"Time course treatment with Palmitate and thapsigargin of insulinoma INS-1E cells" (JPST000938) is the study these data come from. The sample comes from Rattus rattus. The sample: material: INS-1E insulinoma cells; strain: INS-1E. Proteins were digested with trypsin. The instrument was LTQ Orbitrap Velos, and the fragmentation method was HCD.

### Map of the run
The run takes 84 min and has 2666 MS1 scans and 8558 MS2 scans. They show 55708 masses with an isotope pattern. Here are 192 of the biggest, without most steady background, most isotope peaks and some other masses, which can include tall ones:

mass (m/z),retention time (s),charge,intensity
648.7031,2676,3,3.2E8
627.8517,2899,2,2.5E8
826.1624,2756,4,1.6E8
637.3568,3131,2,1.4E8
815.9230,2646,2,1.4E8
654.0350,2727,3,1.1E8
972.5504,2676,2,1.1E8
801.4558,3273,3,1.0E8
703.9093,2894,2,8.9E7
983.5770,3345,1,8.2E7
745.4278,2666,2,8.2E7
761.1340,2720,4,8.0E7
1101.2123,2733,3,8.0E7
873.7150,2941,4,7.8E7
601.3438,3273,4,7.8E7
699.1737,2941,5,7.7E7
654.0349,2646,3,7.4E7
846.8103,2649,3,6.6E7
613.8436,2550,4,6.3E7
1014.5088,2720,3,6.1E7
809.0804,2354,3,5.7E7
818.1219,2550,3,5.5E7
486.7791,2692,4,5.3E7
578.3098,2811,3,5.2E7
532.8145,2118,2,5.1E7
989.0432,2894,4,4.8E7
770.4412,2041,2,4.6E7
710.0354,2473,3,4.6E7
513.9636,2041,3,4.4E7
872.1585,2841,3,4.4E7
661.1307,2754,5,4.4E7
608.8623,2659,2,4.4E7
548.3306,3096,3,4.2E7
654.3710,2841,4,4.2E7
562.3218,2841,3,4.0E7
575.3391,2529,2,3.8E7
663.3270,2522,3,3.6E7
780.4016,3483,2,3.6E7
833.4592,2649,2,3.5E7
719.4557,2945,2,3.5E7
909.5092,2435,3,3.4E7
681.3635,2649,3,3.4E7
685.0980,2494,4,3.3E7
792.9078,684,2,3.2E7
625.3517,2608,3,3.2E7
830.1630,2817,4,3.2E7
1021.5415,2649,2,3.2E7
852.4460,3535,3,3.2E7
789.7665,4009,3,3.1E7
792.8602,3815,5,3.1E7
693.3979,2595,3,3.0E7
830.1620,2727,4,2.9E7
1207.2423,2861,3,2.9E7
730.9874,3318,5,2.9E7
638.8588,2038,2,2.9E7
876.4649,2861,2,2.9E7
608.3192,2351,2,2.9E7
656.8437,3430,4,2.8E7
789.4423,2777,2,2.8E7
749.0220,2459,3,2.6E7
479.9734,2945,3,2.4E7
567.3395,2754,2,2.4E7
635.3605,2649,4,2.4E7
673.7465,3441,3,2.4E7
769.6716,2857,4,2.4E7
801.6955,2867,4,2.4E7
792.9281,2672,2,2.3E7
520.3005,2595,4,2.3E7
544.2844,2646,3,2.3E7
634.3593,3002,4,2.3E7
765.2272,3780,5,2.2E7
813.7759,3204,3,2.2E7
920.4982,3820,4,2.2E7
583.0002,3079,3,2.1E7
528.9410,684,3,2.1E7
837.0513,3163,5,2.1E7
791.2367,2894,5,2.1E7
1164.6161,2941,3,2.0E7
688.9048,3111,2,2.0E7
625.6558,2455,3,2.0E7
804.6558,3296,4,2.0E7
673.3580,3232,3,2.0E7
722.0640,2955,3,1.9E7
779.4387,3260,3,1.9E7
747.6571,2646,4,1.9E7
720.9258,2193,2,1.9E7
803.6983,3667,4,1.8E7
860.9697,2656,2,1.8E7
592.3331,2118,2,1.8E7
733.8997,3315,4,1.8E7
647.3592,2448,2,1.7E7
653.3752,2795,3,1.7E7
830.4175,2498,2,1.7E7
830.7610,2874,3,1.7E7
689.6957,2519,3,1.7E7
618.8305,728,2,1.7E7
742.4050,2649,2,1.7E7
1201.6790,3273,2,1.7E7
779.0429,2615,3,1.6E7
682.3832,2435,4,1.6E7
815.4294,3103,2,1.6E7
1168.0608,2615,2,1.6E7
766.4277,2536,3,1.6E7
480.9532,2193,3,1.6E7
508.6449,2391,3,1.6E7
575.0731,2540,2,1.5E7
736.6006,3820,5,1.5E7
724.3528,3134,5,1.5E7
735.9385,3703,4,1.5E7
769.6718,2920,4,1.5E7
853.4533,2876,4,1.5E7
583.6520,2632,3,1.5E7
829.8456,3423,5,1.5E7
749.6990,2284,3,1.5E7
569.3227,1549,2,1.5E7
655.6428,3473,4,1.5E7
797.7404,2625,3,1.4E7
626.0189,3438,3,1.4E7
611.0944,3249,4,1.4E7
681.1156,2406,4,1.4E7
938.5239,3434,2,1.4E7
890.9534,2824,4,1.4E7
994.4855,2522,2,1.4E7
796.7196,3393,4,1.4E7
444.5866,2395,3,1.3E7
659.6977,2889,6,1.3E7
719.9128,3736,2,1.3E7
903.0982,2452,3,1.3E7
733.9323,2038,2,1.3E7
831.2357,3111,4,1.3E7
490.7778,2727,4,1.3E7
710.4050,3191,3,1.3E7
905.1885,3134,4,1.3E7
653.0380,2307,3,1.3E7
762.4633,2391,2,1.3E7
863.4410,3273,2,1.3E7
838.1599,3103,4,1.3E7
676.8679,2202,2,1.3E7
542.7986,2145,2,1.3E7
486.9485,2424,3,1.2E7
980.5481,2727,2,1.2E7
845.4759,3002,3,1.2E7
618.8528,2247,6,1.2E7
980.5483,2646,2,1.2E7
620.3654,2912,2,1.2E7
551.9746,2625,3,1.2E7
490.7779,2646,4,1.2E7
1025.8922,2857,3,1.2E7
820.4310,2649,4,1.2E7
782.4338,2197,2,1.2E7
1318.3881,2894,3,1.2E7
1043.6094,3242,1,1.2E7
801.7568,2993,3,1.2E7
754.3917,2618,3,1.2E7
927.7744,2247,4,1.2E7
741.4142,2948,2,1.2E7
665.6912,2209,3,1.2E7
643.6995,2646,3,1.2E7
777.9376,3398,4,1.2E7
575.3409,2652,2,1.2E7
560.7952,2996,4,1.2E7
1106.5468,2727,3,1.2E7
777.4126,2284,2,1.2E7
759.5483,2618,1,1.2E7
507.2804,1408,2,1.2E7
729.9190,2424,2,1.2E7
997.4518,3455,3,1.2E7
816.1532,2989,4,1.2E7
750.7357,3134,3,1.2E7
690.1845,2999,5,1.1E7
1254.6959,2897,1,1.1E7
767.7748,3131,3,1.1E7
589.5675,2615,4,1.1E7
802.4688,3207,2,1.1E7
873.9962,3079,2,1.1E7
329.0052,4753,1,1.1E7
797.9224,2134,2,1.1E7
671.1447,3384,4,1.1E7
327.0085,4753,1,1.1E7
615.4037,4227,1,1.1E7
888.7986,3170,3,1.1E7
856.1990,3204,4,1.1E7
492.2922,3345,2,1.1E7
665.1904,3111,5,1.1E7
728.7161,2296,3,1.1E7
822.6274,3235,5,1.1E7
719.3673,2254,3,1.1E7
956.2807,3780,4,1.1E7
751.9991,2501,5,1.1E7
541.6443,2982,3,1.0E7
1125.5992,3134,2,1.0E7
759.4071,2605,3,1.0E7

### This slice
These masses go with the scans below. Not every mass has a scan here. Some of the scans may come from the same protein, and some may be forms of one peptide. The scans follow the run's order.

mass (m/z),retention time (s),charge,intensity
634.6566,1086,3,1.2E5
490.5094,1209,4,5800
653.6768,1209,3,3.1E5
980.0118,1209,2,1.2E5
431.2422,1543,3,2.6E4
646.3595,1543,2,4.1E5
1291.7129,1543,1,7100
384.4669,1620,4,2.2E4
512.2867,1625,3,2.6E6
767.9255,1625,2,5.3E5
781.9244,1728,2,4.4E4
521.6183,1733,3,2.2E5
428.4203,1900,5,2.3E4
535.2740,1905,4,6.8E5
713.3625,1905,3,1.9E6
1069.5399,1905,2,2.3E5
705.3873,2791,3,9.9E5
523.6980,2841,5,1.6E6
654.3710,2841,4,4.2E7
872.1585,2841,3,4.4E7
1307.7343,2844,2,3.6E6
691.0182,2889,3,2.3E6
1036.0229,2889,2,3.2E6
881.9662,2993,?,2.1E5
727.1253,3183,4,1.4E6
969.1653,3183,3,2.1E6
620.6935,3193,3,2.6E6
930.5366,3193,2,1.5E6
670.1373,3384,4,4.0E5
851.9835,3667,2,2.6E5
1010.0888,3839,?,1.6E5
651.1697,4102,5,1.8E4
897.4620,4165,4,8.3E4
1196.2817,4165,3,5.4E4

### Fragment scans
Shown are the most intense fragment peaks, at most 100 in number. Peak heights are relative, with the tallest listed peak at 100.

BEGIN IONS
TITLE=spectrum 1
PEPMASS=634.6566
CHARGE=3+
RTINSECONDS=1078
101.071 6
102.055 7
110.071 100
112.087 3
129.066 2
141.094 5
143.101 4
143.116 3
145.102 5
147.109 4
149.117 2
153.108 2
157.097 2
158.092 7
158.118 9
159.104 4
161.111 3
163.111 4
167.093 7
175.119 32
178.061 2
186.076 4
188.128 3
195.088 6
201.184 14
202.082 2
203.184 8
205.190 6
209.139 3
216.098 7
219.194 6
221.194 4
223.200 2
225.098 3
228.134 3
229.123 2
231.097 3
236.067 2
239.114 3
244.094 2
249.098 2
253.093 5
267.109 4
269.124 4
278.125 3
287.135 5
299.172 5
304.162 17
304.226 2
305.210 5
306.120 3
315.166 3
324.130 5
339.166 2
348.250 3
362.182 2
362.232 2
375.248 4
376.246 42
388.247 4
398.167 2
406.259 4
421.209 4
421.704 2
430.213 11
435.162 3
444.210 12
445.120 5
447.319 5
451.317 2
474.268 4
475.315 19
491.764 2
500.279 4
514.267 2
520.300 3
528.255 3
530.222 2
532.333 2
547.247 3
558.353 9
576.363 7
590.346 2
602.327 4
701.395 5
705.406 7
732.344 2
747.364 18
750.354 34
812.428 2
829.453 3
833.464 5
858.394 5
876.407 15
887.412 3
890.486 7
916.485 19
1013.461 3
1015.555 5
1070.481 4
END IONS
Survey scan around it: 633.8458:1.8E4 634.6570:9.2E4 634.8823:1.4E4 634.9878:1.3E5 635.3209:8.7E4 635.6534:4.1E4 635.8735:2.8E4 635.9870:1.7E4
Identified fragments: y1+ (175.12), y2+ (304.16), y4+ (474.27), y5+ (602.33), y6+ (701.40), y7+ (829.45), y8+ (916.49), y9+ (1015.56), b1+ (406.26), b2+ (520.30), b4+ (750.35), b5+ (887.41), b5++ (444.21), y1-NH3+ (158.09), y2-NH3+ (287.14), y4-NH3++ (229.12), y7-NH3+ (812.43), b4-H2O+ (732.34), b7-H2O++ (528.26), internal VQA (299.17), internal VSQ (315.17), Imm-Q (101.07), Imm-E (102.06), Imm-H (110.07), Imm-R-NH3 (112.09), whole tag (305.21)
Possible identities:
1. (itraq8)-TNDDHVSQVQAVER - confident
From: IQ motif and Sec7 domain ArfGEF 2 (Iqsec2, A0A8I6GKX8, Rattus norvegicus)
Likely also present: (itraq8)-AVTEQGHELSNEER (3+), giving b2+ (475.32), y4+ (547.25), b3+ (576.36), b4+ (705.41), y6+ (747.36), b5+ (833.46), y7+ (876.41), b6+ (890.49), y8+ (1013.46), y9+ (1070.48)

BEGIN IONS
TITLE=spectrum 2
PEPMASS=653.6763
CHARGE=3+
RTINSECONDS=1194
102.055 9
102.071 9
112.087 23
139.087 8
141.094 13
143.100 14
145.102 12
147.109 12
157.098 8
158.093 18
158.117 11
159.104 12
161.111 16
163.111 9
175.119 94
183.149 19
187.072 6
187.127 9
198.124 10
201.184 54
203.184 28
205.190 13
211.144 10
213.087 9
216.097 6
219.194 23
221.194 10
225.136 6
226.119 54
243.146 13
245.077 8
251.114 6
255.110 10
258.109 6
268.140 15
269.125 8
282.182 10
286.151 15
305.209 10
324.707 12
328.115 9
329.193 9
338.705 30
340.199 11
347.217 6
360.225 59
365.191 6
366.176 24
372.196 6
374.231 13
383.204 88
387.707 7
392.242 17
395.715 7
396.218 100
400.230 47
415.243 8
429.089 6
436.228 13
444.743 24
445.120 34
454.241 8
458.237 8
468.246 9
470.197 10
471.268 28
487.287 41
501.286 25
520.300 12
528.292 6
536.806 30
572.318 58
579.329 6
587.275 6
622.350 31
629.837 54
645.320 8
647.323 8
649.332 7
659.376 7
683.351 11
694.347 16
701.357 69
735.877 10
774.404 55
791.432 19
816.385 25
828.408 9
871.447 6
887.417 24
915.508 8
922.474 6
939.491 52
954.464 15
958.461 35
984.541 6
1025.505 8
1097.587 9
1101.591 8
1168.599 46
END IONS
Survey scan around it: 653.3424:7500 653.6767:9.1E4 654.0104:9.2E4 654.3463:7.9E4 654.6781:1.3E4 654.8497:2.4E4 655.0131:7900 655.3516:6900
Identified fragments: y1+ (175.12), y3+ (400.23), y4+ (471.27), y5+ (572.32), y6+ (701.36), y7+ (816.39), y8+ (887.42), y9+ (958.46), y11+ (1168.60), b1+ (392.24), b2+ (520.30), b3++ (338.71), b4+ (791.43), b4++ (396.22), b5++ (444.74), b6++ (501.29), b7++ (536.81), b9++ (629.84), y1-NH3+ (158.09), y2-NH3+ (286.15), y3-NH3+ (383.20), y4-NH3+ (454.24), y6-H2O+ (683.35), b3-NH3+ (659.38), b4-NH3+ (774.40), b4-NH3++ (387.71), b5-NH3+ (871.45), b5-NH3++ (436.23), b6-NH3+ (984.54), b7-NH3++ (528.29), b11-H2O++ (735.88), internal PL-CO (183.15), internal AD (187.07), internal PQ-CO (198.12), internal PL (211.14), internal DP (213.09), internal PQ (226.12), internal DE (245.08), internal AAD (258.11), internal PLA (282.18), internal PLAAD (468.25), Imm-E (102.06), Imm-R-NH3 (112.09), whole tag (305.21)
Possible identities:
1. (itraq8)-SQRDPLAADETAPQR - confident
From: Protein LTV1 homolog (Ltv1, Q68FR7, Rattus norvegicus)

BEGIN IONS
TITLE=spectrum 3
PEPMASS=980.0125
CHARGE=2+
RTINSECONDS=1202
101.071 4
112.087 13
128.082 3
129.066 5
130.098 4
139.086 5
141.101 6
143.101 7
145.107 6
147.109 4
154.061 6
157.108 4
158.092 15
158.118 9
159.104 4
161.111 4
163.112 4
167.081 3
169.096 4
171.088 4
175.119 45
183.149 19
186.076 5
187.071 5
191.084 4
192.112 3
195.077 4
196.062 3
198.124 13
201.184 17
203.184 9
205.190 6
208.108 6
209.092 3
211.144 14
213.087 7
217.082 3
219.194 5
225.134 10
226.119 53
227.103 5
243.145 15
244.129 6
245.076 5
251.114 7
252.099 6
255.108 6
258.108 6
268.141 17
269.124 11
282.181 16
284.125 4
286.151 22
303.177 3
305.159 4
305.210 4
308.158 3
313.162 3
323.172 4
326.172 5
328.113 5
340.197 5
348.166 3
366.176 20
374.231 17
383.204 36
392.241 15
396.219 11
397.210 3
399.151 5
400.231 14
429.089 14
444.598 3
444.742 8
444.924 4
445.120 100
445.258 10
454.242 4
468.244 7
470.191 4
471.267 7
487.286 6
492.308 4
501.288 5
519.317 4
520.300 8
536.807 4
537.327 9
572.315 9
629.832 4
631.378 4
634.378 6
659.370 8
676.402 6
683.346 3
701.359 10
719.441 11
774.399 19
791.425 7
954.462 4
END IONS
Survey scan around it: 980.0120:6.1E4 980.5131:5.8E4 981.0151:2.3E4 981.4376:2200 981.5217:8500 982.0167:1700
Same neutral mass as scan 2, in a different charge state and at about the same time. Recurring here: scan 2's b4+, b7++, b9++, y1+, y3+, y4+, y5+ and y6+.
Identified fragments: y1+ (175.12), y2+ (303.18), y3+ (400.23), y4+ (471.27), y5+ (572.32), y6+ (701.36), b1+ (392.24), b2+ (520.30), b3+ (676.40), b4+ (791.43), b7++ (536.81), b9++ (629.83), y1-H2O+ (157.11), y1-NH3+ (158.09), y2-NH3+ (286.15), y3-NH3+ (383.20), y4-NH3+ (454.24), y6-H2O+ (683.35), b3-NH3+ (659.37), b4-NH3+ (774.40), a2+ (492.31), internal AAD (258.11), internal PLA (282.18), internal DPL (326.17), internal DPLA (397.21), internal PLAAD (468.24), Imm-Q (101.07), Imm-R-NH3 (112.09), whole tag (305.21)
Possible identities:
1. (itraq8)-SQRDPLAADETAPQR - confident
From: Protein LTV1 homolog (Ltv1, Q68FR7, Rattus norvegicus)

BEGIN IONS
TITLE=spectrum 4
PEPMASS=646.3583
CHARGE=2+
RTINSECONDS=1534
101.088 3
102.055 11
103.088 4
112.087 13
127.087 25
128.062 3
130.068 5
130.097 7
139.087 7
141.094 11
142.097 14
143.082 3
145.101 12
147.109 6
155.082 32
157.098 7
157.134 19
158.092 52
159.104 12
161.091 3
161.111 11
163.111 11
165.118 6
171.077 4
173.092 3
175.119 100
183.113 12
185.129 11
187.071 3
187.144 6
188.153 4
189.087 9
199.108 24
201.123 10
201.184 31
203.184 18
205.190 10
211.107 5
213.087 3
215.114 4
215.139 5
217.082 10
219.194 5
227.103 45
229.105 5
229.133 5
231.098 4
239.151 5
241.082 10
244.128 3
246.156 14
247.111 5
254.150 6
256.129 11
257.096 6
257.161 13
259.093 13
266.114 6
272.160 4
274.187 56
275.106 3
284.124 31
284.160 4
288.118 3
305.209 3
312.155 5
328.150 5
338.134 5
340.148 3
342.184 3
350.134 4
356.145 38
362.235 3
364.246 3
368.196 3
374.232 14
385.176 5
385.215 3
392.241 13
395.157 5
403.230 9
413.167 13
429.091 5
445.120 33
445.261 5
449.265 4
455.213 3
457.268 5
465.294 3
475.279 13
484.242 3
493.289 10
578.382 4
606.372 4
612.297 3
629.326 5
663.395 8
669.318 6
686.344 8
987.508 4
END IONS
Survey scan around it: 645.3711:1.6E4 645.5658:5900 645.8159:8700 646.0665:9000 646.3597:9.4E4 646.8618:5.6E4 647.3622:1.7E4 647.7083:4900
Identified fragments: y1+ (175.12), y2+ (274.19), y3+ (403.23), y5+ (629.33), y6+ (686.34), b1+ (392.24), b2+ (493.29), b3+ (606.37), b4+ (663.40), y1-NH3+ (158.09), y2-NH3+ (257.16), y3-H2O+ (385.22), y5-NH3+ (612.30), y6-NH3+ (669.32), b2-H2O+ (475.28), a1+ (364.25), a2+ (465.29), a3+ (578.38), internal TLG-H2O (254.15), internal GPE-H2O (266.11), internal TLG (272.16), internal GPE (284.12), internal PEE-H2O (338.13), internal PEE (356.15), internal GPEE (413.17), internal PEEV (455.21), Imm-E (102.06), Imm-R-NH3 (112.09), whole tag (305.21)
Possible identities:
1. (itraq8)-STLGPEEVR - confident
From: HEAT repeat containing 5B (Heatr5b, A0ABK0LGW6, Rattus norvegicus)

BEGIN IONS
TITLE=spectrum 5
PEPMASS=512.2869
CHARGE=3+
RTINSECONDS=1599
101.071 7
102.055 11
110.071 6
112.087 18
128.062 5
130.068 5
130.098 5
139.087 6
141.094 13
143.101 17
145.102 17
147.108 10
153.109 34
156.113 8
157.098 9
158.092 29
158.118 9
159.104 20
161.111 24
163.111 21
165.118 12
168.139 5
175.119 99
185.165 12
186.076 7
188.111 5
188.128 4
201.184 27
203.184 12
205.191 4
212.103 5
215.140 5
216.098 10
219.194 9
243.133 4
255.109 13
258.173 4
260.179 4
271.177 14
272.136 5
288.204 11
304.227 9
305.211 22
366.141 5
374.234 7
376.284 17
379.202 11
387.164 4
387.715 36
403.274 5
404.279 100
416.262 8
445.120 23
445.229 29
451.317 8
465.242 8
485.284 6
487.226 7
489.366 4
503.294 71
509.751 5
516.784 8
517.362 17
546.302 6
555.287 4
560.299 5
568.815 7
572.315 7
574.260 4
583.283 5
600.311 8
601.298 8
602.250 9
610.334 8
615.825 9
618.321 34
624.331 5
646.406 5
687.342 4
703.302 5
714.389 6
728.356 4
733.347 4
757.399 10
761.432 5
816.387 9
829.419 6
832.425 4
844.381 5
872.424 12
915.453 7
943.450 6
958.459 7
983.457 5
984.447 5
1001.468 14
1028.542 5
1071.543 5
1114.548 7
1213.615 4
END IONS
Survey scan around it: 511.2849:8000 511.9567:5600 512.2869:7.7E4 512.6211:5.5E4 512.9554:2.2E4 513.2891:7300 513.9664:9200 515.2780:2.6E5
Identified fragments: y1+ (175.12), y2+ (288.20), y3+ (416.26), y4+ (503.29), y5+ (618.32), y6++ (387.72), y7++ (445.23), y8++ (509.75), b1+ (404.28), b2+ (517.36), b3+ (646.41), b4+ (761.43), b6++ (516.78), b7++ (560.30), b8++ (624.33), y1-NH3+ (158.09), y2-NH3+ (271.18), y4-H2O+ (485.28), y5-H2O+ (600.31), y5-NH3+ (601.30), y6-NH3+ (757.40), y6-NH3++ (379.20), y7-NH3+ (872.42), y8-NH3+ (1001.47), y9-NH3+ (1114.55), b8-NH3++ (615.83), a1+ (376.28), a2+ (489.37), internal IE-CO (215.14), internal SQ (216.10), internal IE (243.13), internal DR (272.14), internal DRD (387.16), internal RDSQ (487.23), Imm-Q (101.07), Imm-E (102.06), Imm-R-NH3 (112.09), whole tag (305.21)
Possible identities:
1. (itraq8)-VIEDRDSQLR - confident
From: Nuclear pore complex protein Nup93 (Nup93, Q66HC5, Rattus norvegicus)

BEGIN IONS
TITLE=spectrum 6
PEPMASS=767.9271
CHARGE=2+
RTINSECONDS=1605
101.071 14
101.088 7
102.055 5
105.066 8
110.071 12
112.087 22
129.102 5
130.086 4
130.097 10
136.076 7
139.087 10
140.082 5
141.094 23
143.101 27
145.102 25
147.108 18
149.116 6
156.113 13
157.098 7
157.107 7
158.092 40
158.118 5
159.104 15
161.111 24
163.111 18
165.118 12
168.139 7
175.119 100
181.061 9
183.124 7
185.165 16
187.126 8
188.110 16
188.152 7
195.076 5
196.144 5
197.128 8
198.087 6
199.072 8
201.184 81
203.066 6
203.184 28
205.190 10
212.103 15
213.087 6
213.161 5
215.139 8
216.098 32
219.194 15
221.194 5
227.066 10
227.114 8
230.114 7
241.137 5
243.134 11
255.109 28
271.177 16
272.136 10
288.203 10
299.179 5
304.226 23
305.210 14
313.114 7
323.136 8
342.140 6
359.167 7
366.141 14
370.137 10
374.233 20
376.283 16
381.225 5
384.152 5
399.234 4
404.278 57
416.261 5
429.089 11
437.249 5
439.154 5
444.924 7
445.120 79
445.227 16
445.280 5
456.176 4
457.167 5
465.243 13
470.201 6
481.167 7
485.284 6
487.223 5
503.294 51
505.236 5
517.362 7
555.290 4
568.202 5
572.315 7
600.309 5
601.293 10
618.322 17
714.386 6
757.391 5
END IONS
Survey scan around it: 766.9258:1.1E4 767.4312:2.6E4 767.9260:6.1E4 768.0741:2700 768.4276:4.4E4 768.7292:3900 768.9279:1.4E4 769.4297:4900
The same neutral mass as scan 5, at another charge and at about the same time. The peaks in common include that scan's b1+, b2+, y1+, y2+, y3+, y4+, y5+ and y7++.
Identified fragments: y1+ (175.12), y2+ (288.20), y3+ (416.26), y4+ (503.29), y5+ (618.32), y7++ (445.23), b1+ (404.28), b2+ (517.36), y1-H2O+ (157.11), y1-NH3+ (158.09), y2-NH3+ (271.18), y3-NH3+ (399.23), y4-H2O+ (485.28), y5-H2O+ (600.31), y5-NH3+ (601.29), y6-NH3+ (757.39), a1+ (376.28), internal RDS (359.17), internal RDSQ (487.22), Imm-Q (101.07), Imm-E (102.06), Imm-R-NH3 (112.09), whole tag (305.21)
Possible identities:
1. (itraq8)-VIEDRDSQLR - confident
From: Nuclear pore complex protein Nup93 (Nup93, Q66HC5, Rattus norvegicus)

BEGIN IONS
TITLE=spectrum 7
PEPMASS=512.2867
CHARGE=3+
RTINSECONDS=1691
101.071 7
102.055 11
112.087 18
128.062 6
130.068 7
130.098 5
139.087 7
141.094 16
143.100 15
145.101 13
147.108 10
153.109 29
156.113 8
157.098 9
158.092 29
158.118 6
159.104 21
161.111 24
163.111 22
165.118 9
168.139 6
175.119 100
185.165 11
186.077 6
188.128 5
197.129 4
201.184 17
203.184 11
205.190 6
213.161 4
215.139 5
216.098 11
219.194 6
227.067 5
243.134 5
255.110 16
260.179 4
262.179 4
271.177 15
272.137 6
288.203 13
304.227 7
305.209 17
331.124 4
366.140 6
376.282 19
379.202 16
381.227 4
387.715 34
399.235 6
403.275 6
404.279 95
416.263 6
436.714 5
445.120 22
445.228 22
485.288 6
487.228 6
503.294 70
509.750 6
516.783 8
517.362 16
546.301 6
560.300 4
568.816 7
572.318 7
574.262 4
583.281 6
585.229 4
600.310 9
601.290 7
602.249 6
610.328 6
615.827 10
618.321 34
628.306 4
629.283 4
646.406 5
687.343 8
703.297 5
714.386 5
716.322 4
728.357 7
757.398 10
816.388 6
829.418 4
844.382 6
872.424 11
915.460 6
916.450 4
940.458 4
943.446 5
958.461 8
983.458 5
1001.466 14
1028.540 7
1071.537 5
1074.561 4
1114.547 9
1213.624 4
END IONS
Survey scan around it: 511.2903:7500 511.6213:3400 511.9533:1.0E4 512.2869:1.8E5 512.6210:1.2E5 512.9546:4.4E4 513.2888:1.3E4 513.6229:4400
The same precursor as scan 5, but 2 min later. Recurring here: that scan's y1+, y2+, y3+, y4+, y5+, y6++, y7++ and y8++.
Identified fragments: y1+ (175.12), y2+ (288.20), y3+ (416.26), y4+ (503.29), y5+ (618.32), y6++ (387.72), y7++ (445.23), y8++ (509.75), b1+ (404.28), b2+ (517.36), b3+ (646.41), b6++ (516.78), b7++ (560.30), y1-NH3+ (158.09), y2-NH3+ (271.18), y3-NH3+ (399.24), y4-H2O+ (485.29), y5-H2O+ (600.31), y5-NH3+ (601.29), y6-NH3+ (757.40), y6-NH3++ (379.20), y7-NH3+ (872.42), y7-NH3++ (436.71), y8-NH3+ (1001.47), y9-NH3+ (1114.55), internal IE-CO (215.14), internal SQ (216.10), internal IE (243.13), internal DR (272.14), internal DSQ (331.12), internal RDSQ (487.23), Imm-Q (101.07), Imm-E (102.06), Imm-R-NH3 (112.09), whole tag (305.21)
Possible identities:
1. (itraq8)-VIEDRDSQLR - confident
From: Nuclear pore complex protein Nup93 (Nup93, Q66HC5, Rattus norvegicus)

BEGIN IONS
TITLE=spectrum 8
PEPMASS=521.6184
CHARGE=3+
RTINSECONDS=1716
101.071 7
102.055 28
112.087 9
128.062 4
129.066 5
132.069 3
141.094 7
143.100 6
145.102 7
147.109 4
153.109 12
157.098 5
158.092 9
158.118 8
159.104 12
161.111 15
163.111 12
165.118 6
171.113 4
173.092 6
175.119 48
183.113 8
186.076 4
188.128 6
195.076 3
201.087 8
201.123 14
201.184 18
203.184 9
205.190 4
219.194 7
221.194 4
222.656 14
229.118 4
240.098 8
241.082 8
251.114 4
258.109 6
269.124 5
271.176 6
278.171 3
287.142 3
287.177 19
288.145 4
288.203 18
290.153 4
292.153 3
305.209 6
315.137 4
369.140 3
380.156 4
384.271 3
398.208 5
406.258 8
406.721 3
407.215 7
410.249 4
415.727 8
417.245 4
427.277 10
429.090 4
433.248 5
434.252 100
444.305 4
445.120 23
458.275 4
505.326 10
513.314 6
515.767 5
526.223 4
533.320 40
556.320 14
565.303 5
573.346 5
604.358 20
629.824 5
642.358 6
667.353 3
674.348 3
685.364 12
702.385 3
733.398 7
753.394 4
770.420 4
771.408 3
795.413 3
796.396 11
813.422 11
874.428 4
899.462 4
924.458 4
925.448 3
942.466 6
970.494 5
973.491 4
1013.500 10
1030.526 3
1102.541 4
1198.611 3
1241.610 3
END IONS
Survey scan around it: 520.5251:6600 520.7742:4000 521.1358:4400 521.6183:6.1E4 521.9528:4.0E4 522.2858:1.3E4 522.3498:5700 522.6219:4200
Identified fragments: y1+ (175.12), y2+ (288.20), y3+ (444.31), y3++ (222.66), y4+ (573.35), y4++ (287.18), y5+ (702.39), y6++ (415.73), y8+ (1030.53), y8++ (515.77), y9++ (565.30), b1+ (434.25), b2+ (533.32), b3+ (604.36), b4+ (733.40), y1-NH3+ (158.09), y2-NH3+ (271.18), y3-NH3+ (427.28), y4-NH3+ (556.32), y4-H2O++ (278.17), y5-NH3+ (685.36), y6-NH3+ (813.42), y6-H2O++ (406.72), y6-NH3++ (407.22), y7-NH3+ (942.47), y8-NH3+ (1013.50), b6-NH3+ (973.49), b8-NH3++ (629.82), a1+ (406.26), a2+ (505.33), internal VA (171.11), internal AE-CO (173.09), internal AE (201.09), internal EQ-H2O (240.10), internal EQ (258.11), Imm-Q (101.07), Imm-E (102.06), Imm-R-NH3 (112.09), whole tag (305.21)
Possible identities:
1. (itraq8)-EVAEQEERLR - confident
From: Epsin-2 (Epn2, Q9Z1Z3, Rattus norvegicus)

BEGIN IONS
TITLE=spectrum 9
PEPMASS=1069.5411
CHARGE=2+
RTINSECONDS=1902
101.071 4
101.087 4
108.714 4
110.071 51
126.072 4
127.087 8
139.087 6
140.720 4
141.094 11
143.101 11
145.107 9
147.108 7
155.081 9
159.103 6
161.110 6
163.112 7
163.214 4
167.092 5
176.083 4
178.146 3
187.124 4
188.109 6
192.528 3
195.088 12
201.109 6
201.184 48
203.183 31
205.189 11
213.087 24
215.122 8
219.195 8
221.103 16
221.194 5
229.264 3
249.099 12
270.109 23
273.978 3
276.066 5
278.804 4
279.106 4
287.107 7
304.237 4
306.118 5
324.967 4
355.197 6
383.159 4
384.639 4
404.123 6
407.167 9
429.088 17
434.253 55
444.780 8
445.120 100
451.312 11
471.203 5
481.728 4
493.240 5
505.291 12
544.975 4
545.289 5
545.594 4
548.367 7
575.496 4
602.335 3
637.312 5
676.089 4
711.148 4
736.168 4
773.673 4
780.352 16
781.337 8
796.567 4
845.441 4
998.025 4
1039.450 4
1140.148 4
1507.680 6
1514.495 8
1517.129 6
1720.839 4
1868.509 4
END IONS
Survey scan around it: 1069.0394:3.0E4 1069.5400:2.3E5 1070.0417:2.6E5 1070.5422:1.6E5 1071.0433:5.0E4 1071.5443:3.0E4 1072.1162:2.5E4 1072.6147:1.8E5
Identified fragments: y1+ (451.31), y2+ (548.37), b1+ (434.25), b2+ (505.29), b4+ (780.35), Imm-Q (101.07), Imm-H (110.07)
Possible identities:
1. (itraq8)-EAC(cam)DQHGPDIYPK(itraq8) - fairly confident
From: Oxygen-dependent coproporphyrinogen-III oxidase, mitochondrial (Cpox, Q3B7D0, Rattus norvegicus)

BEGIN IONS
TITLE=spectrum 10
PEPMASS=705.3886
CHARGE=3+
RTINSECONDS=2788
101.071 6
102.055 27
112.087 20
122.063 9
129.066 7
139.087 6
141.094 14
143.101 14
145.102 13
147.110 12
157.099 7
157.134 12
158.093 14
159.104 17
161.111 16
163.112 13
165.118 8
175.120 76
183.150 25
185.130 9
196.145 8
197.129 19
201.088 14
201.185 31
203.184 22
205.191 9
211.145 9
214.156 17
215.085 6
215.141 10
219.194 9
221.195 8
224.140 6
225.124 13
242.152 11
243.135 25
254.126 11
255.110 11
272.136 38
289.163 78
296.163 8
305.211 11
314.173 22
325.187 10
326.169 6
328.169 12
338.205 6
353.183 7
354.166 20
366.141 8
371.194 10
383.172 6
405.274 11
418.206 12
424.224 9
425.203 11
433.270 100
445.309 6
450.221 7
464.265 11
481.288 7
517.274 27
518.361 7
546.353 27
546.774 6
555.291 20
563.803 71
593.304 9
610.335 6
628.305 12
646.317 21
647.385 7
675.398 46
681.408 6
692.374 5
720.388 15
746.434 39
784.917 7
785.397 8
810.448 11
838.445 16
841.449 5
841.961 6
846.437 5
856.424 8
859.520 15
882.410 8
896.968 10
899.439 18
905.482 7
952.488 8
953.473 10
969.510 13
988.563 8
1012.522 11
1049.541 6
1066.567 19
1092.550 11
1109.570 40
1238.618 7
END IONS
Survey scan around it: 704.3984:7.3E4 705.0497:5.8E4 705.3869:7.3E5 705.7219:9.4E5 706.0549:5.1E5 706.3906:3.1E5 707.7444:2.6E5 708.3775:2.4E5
Identified fragments: y1+ (175.12), y2+ (289.16), y3+ (418.21), y4+ (517.27), y5+ (646.32), y9++ (563.80), y12++ (720.39), y14++ (841.45), b1+ (433.27), b2+ (546.35), b3+ (675.40), b4+ (746.43), b5+ (859.52), b6+ (988.56), y1-NH3+ (158.09), y2-NH3+ (272.14), y6-NH3+ (785.40), y7-NH3+ (899.44), y7-NH3++ (450.22), y8-NH3+ (1012.52), y9-NH3+ (1109.57), y9-NH3++ (555.29), y10-NH3+ (1238.62), a1+ (405.27), a2+ (518.36), internal AL-CO (157.13), internal PL-CO (183.15), internal AL (185.13), internal EA (201.09), internal PL (211.15), internal LE-CO (215.14), internal LE-H2O (225.12), internal LE (243.14), internal LEA-H2O (296.16), internal LEA (314.17), internal PLN (325.19), internal PLNR (481.29), internal PLNRE (610.34), Imm-Q (101.07), Imm-E (102.06), Imm-R-NH3 (112.09), whole tag (305.21), y14++ M+1 (841.96)
Possible identities:
1. (itraq8)-QLEALEPLNREVENR - confident
From: Nesprin-2 (Syne2, A0A8I5ZNW6, Rattus norvegicus)

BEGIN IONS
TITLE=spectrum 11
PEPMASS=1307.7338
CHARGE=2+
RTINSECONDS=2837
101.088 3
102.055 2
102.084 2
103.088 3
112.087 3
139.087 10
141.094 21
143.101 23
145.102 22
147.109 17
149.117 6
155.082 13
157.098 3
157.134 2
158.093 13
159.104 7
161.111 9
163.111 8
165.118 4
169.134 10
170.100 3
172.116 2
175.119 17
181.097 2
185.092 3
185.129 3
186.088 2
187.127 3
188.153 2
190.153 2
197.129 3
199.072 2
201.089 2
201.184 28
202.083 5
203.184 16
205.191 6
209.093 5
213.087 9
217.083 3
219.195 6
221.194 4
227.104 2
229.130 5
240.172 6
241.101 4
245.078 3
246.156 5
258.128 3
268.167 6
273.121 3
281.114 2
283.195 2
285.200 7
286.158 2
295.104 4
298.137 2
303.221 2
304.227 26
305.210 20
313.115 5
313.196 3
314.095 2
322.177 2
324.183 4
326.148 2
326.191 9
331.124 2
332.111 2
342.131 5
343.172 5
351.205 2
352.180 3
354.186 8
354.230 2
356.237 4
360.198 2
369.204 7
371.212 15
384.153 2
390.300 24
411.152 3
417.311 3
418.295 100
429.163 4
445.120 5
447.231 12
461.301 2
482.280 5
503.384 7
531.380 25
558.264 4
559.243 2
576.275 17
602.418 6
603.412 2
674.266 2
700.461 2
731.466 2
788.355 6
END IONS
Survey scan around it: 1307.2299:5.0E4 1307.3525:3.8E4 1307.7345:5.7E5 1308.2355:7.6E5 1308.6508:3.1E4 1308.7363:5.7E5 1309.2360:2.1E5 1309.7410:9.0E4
Identified fragments: y1+ (175.12), y2+ (246.16), y3+ (360.20), y4+ (447.23), y5+ (576.28), y7+ (788.36), b1+ (418.30), b2+ (531.38), b3+ (602.42), b4+ (731.47), y1-NH3+ (158.09), y2-NH3+ (229.13), y3-NH3+ (343.17), y5-H2O+ (558.26), y5-NH3+ (559.24), y6-NH3+ (674.27), a1+ (390.30), a2+ (503.38), internal PGI (268.17), internal SNA (273.12), internal AEP (298.14), internal ESN-H2O (313.12), internal DES-H2O (314.10), internal ESN (331.12), internal DES (332.11), internal EPD (342.13), internal PVPG (351.21), internal PDES (429.16), internal GIK(itraq8) (603.41), internal PGIK(itraq8) (700.46), Imm-E (102.06), Imm-R-NH3 (112.09), whole tag (305.21)
Possible identities:
1. (itraq8)-LLAEPVPGIK(itraq8)AEPDESNAR - confident
From: Ubiquitin-conjugating enzyme E2 N (Ube2n, Q9EQX9, Rattus norvegicus)

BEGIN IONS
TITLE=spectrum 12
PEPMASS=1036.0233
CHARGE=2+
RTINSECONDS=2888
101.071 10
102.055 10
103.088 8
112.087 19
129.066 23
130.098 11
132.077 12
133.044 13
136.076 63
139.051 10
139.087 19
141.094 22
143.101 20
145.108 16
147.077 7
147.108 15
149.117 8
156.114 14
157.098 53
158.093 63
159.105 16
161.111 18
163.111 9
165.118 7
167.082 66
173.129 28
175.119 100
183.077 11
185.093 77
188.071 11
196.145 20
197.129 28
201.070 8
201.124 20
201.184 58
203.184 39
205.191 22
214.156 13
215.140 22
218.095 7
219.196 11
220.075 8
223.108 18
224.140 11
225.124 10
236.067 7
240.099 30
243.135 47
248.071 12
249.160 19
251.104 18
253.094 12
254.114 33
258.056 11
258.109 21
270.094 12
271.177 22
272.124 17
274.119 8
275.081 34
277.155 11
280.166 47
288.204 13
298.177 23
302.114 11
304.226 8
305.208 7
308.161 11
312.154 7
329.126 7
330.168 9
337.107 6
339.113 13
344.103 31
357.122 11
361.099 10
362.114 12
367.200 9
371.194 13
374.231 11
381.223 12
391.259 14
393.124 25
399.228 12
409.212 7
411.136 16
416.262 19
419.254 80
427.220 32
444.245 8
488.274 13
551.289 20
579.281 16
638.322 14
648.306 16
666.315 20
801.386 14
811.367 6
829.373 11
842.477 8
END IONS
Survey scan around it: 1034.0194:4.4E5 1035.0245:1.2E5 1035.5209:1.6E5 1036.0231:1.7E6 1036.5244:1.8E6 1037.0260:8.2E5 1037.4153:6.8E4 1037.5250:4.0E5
Identified fragments: y1+ (175.12), y2+ (288.20), y3+ (416.26), y7+ (842.48), b1+ (419.25), b2+ (579.28), b3+ (666.32), b4+ (829.37), y1-NH3+ (158.09), y2-NH3+ (271.18), y3-NH3+ (399.23), b3-H2O+ (648.31), b4-H2O+ (811.37), a1+ (391.26), a2+ (551.29), a3+ (638.32), a4+ (801.39), internal SPS-H2O (254.11), internal SPS (272.12), internal PSL-H2O (280.17), internal PSL (298.18), internal SLE-H2O (312.15), internal SLE (330.17), internal LEQ (371.19), internal C(cam)SY-H2O (393.12), internal C(cam)SY (411.14), internal PSLE (427.22), Imm-Q (101.07), Imm-E (102.06), Imm-R-NH3 (112.09), Imm-C(cam) (133.04), Imm-Y (136.08), whole tag (305.21)
Possible identities:
1. (itraq8)-NC(cam)SYLEASPSLEQLR - confident
From: Arginine--tRNA ligase, cytoplasmic (Rars1, P40329, Rattus norvegicus)

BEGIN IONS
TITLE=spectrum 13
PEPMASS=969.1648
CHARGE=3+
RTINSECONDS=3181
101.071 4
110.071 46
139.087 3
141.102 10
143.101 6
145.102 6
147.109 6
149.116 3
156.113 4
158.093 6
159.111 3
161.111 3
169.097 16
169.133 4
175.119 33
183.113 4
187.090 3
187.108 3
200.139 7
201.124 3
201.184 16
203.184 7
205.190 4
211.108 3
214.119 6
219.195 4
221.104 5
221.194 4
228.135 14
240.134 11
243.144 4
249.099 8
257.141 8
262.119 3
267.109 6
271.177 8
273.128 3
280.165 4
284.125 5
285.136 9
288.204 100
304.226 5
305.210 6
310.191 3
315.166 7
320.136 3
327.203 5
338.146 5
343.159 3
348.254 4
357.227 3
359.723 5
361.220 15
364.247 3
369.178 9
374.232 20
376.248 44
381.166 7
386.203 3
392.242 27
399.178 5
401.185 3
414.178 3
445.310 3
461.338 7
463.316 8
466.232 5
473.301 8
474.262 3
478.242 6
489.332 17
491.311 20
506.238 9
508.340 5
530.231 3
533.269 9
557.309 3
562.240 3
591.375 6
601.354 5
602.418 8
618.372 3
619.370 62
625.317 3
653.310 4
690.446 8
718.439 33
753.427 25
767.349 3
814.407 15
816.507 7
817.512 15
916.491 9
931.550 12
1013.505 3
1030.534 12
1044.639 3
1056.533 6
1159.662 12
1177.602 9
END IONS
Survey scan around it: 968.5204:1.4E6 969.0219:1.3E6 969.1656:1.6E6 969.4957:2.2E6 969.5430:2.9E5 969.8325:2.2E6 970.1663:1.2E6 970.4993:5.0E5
Identified fragments: y1+ (175.12), y2+ (288.20), y4+ (474.26), b1+ (392.24), b2+ (491.31), b3+ (619.37), b4+ (718.44), b5+ (817.51), b6+ (931.55), b7+ (1044.64), b8+ (1159.66), y1-NH3+ (158.09), y2-NH3+ (271.18), y3-NH3+ (386.20), y5-CH4SO+ (557.31), y7-CH4SO+ (753.43), y8-CH4SO+ (916.49), y9-CH4SO+ (1030.53), y10-CH4SO+ (1177.60), b2-H2O+ (473.30), b3-H2O+ (601.35), a1+ (364.25), a2+ (463.32), a3+ (591.38), a4+ (690.45), internal PA-CO (141.10), internal PA (169.10), internal VQ-CO (200.14), internal VN (214.12), internal VQ (228.14), internal PAA (240.13), internal EH-H2O (249.10), internal HF-CO (257.14), internal FN (262.12), internal EH (267.11), internal DPA (284.13), internal HF (285.14), internal AEH-H2O (320.14), internal VQV (327.20), internal AEH (338.15), internal NLD (343.16), internal PAAE (369.18), internal HFN (399.18), internal EHF (414.18), internal PAAEH (506.24), internal PVM(ox)AD (530.23), internal HFNY (562.24), internal PAAEHF (653.31), Imm-Q (101.07), Imm-H (110.07), whole tag (305.21)
Possible identities:
1. (itraq8)-SVQVVNLDPAAEHFNYPVM(ox)ADIR - confident
From: GPN-loop GTPase 3 (Gpn3, Q6R518, Rattus norvegicus)

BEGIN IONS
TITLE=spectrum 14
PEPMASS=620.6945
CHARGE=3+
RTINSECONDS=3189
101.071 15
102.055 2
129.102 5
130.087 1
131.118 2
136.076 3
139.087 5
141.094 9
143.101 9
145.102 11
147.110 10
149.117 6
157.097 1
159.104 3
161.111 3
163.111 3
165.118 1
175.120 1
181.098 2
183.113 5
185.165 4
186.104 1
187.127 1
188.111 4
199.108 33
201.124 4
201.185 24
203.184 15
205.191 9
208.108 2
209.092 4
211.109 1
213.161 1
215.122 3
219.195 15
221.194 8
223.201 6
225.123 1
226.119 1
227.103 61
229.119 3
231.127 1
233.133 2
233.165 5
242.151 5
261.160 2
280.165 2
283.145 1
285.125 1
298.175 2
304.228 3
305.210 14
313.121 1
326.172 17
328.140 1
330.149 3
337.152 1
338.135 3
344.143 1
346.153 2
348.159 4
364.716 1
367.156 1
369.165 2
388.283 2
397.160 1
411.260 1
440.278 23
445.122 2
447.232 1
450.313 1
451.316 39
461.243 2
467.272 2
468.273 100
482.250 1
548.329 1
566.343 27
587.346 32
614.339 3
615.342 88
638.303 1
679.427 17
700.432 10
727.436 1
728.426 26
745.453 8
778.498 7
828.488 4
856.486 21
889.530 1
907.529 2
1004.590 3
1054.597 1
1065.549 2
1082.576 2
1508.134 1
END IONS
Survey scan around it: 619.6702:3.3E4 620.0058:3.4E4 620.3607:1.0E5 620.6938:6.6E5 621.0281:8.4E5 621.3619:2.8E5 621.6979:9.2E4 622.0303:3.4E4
Identified fragments: y1+ (451.32), y2+ (566.34), y3+ (679.43), y4+ (778.50), y5+ (907.53), y6+ (1004.59), b1+ (468.27), b2+ (615.34), b3+ (728.43), b4+ (856.49), b6+ (1082.58), y2-H2O+ (548.33), y5-H2O+ (889.53), b6-NH3+ (1065.55), a1+ (440.28), a2+ (587.35), a3+ (700.43), a4+ (828.49), a6+ (1054.60), internal VL-CO (185.17), internal PE-CO (199.11), internal EV-CO (201.12), internal PE-H2O (209.09), internal EV-H2O (211.11), internal VL (213.16), internal QP (226.12), internal PE (227.10), internal EV (229.12), internal FL-CO (233.17), internal LQ (242.15), internal FL (261.16), internal PEV (326.17), Imm-Q (101.07), Imm-E (102.06), Imm-Y (136.08), whole tag (305.21)
Possible identities:
1. (itraq8)-YFLQPEVLDK(itraq8) - confident
From: Neutral cholesterol ester hydrolase 1 (Nceh1, B2GV54, Rattus norvegicus)

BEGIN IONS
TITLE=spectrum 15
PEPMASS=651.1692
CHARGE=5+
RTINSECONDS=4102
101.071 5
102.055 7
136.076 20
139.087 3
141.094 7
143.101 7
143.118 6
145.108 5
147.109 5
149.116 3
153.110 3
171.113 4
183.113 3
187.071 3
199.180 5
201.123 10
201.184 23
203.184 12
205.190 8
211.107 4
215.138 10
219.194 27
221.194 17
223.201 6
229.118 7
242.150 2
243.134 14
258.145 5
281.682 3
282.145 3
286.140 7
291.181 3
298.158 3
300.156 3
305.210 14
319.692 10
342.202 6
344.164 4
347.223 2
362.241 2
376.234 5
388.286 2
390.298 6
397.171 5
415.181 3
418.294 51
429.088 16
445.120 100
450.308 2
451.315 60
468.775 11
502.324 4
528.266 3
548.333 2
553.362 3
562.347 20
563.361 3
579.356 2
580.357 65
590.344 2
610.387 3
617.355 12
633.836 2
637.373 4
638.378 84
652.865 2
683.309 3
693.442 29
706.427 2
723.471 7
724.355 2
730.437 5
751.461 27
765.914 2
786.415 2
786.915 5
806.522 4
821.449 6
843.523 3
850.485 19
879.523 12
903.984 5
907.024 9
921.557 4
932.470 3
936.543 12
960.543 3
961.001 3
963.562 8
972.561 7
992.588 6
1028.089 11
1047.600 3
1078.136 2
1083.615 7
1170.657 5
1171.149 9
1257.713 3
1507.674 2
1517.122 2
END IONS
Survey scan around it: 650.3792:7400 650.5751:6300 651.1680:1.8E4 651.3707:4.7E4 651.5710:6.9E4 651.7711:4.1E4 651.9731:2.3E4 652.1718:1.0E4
Identified fragments: no assignments
Possible identities: no peptide assigned

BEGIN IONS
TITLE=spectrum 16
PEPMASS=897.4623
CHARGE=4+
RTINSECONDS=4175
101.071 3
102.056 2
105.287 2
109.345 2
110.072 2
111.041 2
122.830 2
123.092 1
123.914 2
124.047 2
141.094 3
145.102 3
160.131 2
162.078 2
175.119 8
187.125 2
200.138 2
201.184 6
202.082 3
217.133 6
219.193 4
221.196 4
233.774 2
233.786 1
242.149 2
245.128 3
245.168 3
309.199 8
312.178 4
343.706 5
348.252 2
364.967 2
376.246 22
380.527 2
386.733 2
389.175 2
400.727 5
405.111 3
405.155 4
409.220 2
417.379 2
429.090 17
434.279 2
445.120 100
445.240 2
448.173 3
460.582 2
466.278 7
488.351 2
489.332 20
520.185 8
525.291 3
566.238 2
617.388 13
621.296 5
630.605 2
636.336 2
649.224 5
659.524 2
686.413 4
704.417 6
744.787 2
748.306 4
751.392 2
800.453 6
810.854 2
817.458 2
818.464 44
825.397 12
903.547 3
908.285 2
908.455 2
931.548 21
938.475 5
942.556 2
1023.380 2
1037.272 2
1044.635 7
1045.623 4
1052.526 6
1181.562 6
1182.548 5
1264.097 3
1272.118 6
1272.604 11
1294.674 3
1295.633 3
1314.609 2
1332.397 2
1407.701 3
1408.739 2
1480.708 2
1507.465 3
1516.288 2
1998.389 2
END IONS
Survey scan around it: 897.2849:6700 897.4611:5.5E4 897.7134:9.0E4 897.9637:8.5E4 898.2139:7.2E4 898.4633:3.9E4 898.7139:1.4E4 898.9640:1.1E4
Identified fragments: y1+ (175.12), y2+ (312.18), y4+ (525.29), y7+ (825.40), y8+ (938.48), y9+ (1052.53), y10+ (1181.56), y11+ (1294.67), y12+ (1407.70), y21++ (1272.12), b1+ (376.25), b2+ (489.33), b3+ (617.39), b4+ (704.42), b5+ (818.46), b6+ (931.55), b7+ (1044.64), y5-H2O+ (636.34), b4-H2O+ (686.41), b5-H2O+ (800.45), a1+ (348.25), a6+ (903.55), internal C(cam)DE (405.11), internal PFC(cam) (405.16), internal PFC(cam)D (520.19), internal PFC(cam)DE (649.22), internal PFC(cam)DEV (748.31), Imm-Q (101.07), Imm-E (102.06), Imm-H (110.07), b7+ M+1 (1045.62), y10+ M+1 (1182.55), y21++ M+1 (1272.60)
Possible identities:
1. (itraq8)-ALQSNILPFC(cam)DEVM(ox)QLLLENLGNENVHR - confident
From: Importin subunit beta-1 (Kpnb1, P52296, Rattus norvegicus)

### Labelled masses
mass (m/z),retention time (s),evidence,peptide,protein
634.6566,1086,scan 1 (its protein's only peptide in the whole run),(itraq8)-TNDDHVSQVQAVER,Iqsec2 (rests on one peptide)
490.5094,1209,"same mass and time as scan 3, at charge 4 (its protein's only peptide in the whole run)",(itraq8)-SQRDPLAADETAPQR,Ltv1 (rests on one peptide)
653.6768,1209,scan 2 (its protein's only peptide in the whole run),(itraq8)-SQRDPLAADETAPQR,Ltv1 (rests on one peptide)
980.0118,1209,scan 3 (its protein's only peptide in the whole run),(itraq8)-SQRDPLAADETAPQR,Ltv1 (rests on one peptide)
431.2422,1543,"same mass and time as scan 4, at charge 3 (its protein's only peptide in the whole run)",(itraq8)-STLGPEEVR,Heatr5b (rests on one peptide)
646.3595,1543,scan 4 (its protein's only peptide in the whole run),(itraq8)-STLGPEEVR,Heatr5b (rests on one peptide)
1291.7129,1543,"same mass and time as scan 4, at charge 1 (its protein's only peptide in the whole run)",(itraq8)-STLGPEEVR,Heatr5b (rests on one peptide)
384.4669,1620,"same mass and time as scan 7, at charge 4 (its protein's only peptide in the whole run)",(itraq8)-VIEDRDSQLR,Nup93 (rests on one peptide)
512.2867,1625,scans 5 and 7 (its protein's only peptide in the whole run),(itraq8)-VIEDRDSQLR,Nup93 (rests on one peptide)
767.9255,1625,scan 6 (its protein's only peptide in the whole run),(itraq8)-VIEDRDSQLR,Nup93 (rests on one peptide)
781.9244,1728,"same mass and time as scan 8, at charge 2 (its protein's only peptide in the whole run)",(itraq8)-EVAEQEERLR,Epn2 (rests on one peptide)
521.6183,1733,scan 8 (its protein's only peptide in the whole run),(itraq8)-EVAEQEERLR,Epn2 (rests on one peptide)
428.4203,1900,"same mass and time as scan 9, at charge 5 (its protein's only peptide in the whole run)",(itraq8)-EAC(cam)DQHGPDIYPK(itraq8),Cpox (rests on one peptide)
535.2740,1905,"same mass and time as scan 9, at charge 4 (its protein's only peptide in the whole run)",(itraq8)-EAC(cam)DQHGPDIYPK(itraq8),Cpox (rests on one peptide)
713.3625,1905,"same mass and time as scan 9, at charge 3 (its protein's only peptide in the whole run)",(itraq8)-EAC(cam)DQHGPDIYPK(itraq8),Cpox (rests on one peptide)
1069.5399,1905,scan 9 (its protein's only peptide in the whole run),(itraq8)-EAC(cam)DQHGPDIYPK(itraq8),Cpox (rests on one peptide)
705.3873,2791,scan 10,(itraq8)-QLEALEPLNREVENR,Syne2
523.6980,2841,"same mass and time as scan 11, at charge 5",(itraq8)-LLAEPVPGIK(itraq8)AEPDESNAR,Ube2n
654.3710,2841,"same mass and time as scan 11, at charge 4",(itraq8)-LLAEPVPGIK(itraq8)AEPDESNAR,Ube2n
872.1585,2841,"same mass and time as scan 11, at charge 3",(itraq8)-LLAEPVPGIK(itraq8)AEPDESNAR,Ube2n
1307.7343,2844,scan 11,(itraq8)-LLAEPVPGIK(itraq8)AEPDESNAR,Ube2n
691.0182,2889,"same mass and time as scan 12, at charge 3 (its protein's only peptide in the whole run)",(itraq8)-NC(cam)SYLEASPSLEQLR,Rars1 (rests on one peptide)
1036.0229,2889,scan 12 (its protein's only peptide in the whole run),(itraq8)-NC(cam)SYLEASPSLEQLR,Rars1 (rests on one peptide)
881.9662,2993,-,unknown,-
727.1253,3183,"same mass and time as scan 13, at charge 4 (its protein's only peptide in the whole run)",(itraq8)-SVQVVNLDPAAEHFNYPVM(ox)ADIR,Gpn3 (rests on one peptide)
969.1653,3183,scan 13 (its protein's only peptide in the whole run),(itraq8)-SVQVVNLDPAAEHFNYPVM(ox)ADIR,Gpn3 (rests on one peptide)
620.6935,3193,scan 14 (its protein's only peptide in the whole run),(itraq8)-YFLQPEVLDK(itraq8),Nceh1 (rests on one peptide)
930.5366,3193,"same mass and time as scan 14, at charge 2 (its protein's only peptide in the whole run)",(itraq8)-YFLQPEVLDK(itraq8),Nceh1 (rests on one peptide)
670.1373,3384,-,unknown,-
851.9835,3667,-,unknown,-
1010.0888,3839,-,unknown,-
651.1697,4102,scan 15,unknown,-
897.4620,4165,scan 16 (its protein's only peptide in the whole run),(itraq8)-ALQSNILPFC(cam)DEVM(ox)QLLLENLGNENVHR,Kpnb1 (rests on one peptide)
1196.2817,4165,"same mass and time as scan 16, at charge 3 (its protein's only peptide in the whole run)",(itraq8)-ALQSNILPFC(cam)DEVM(ox)QLLLENLGNENVHR,Kpnb1 (rests on one peptide)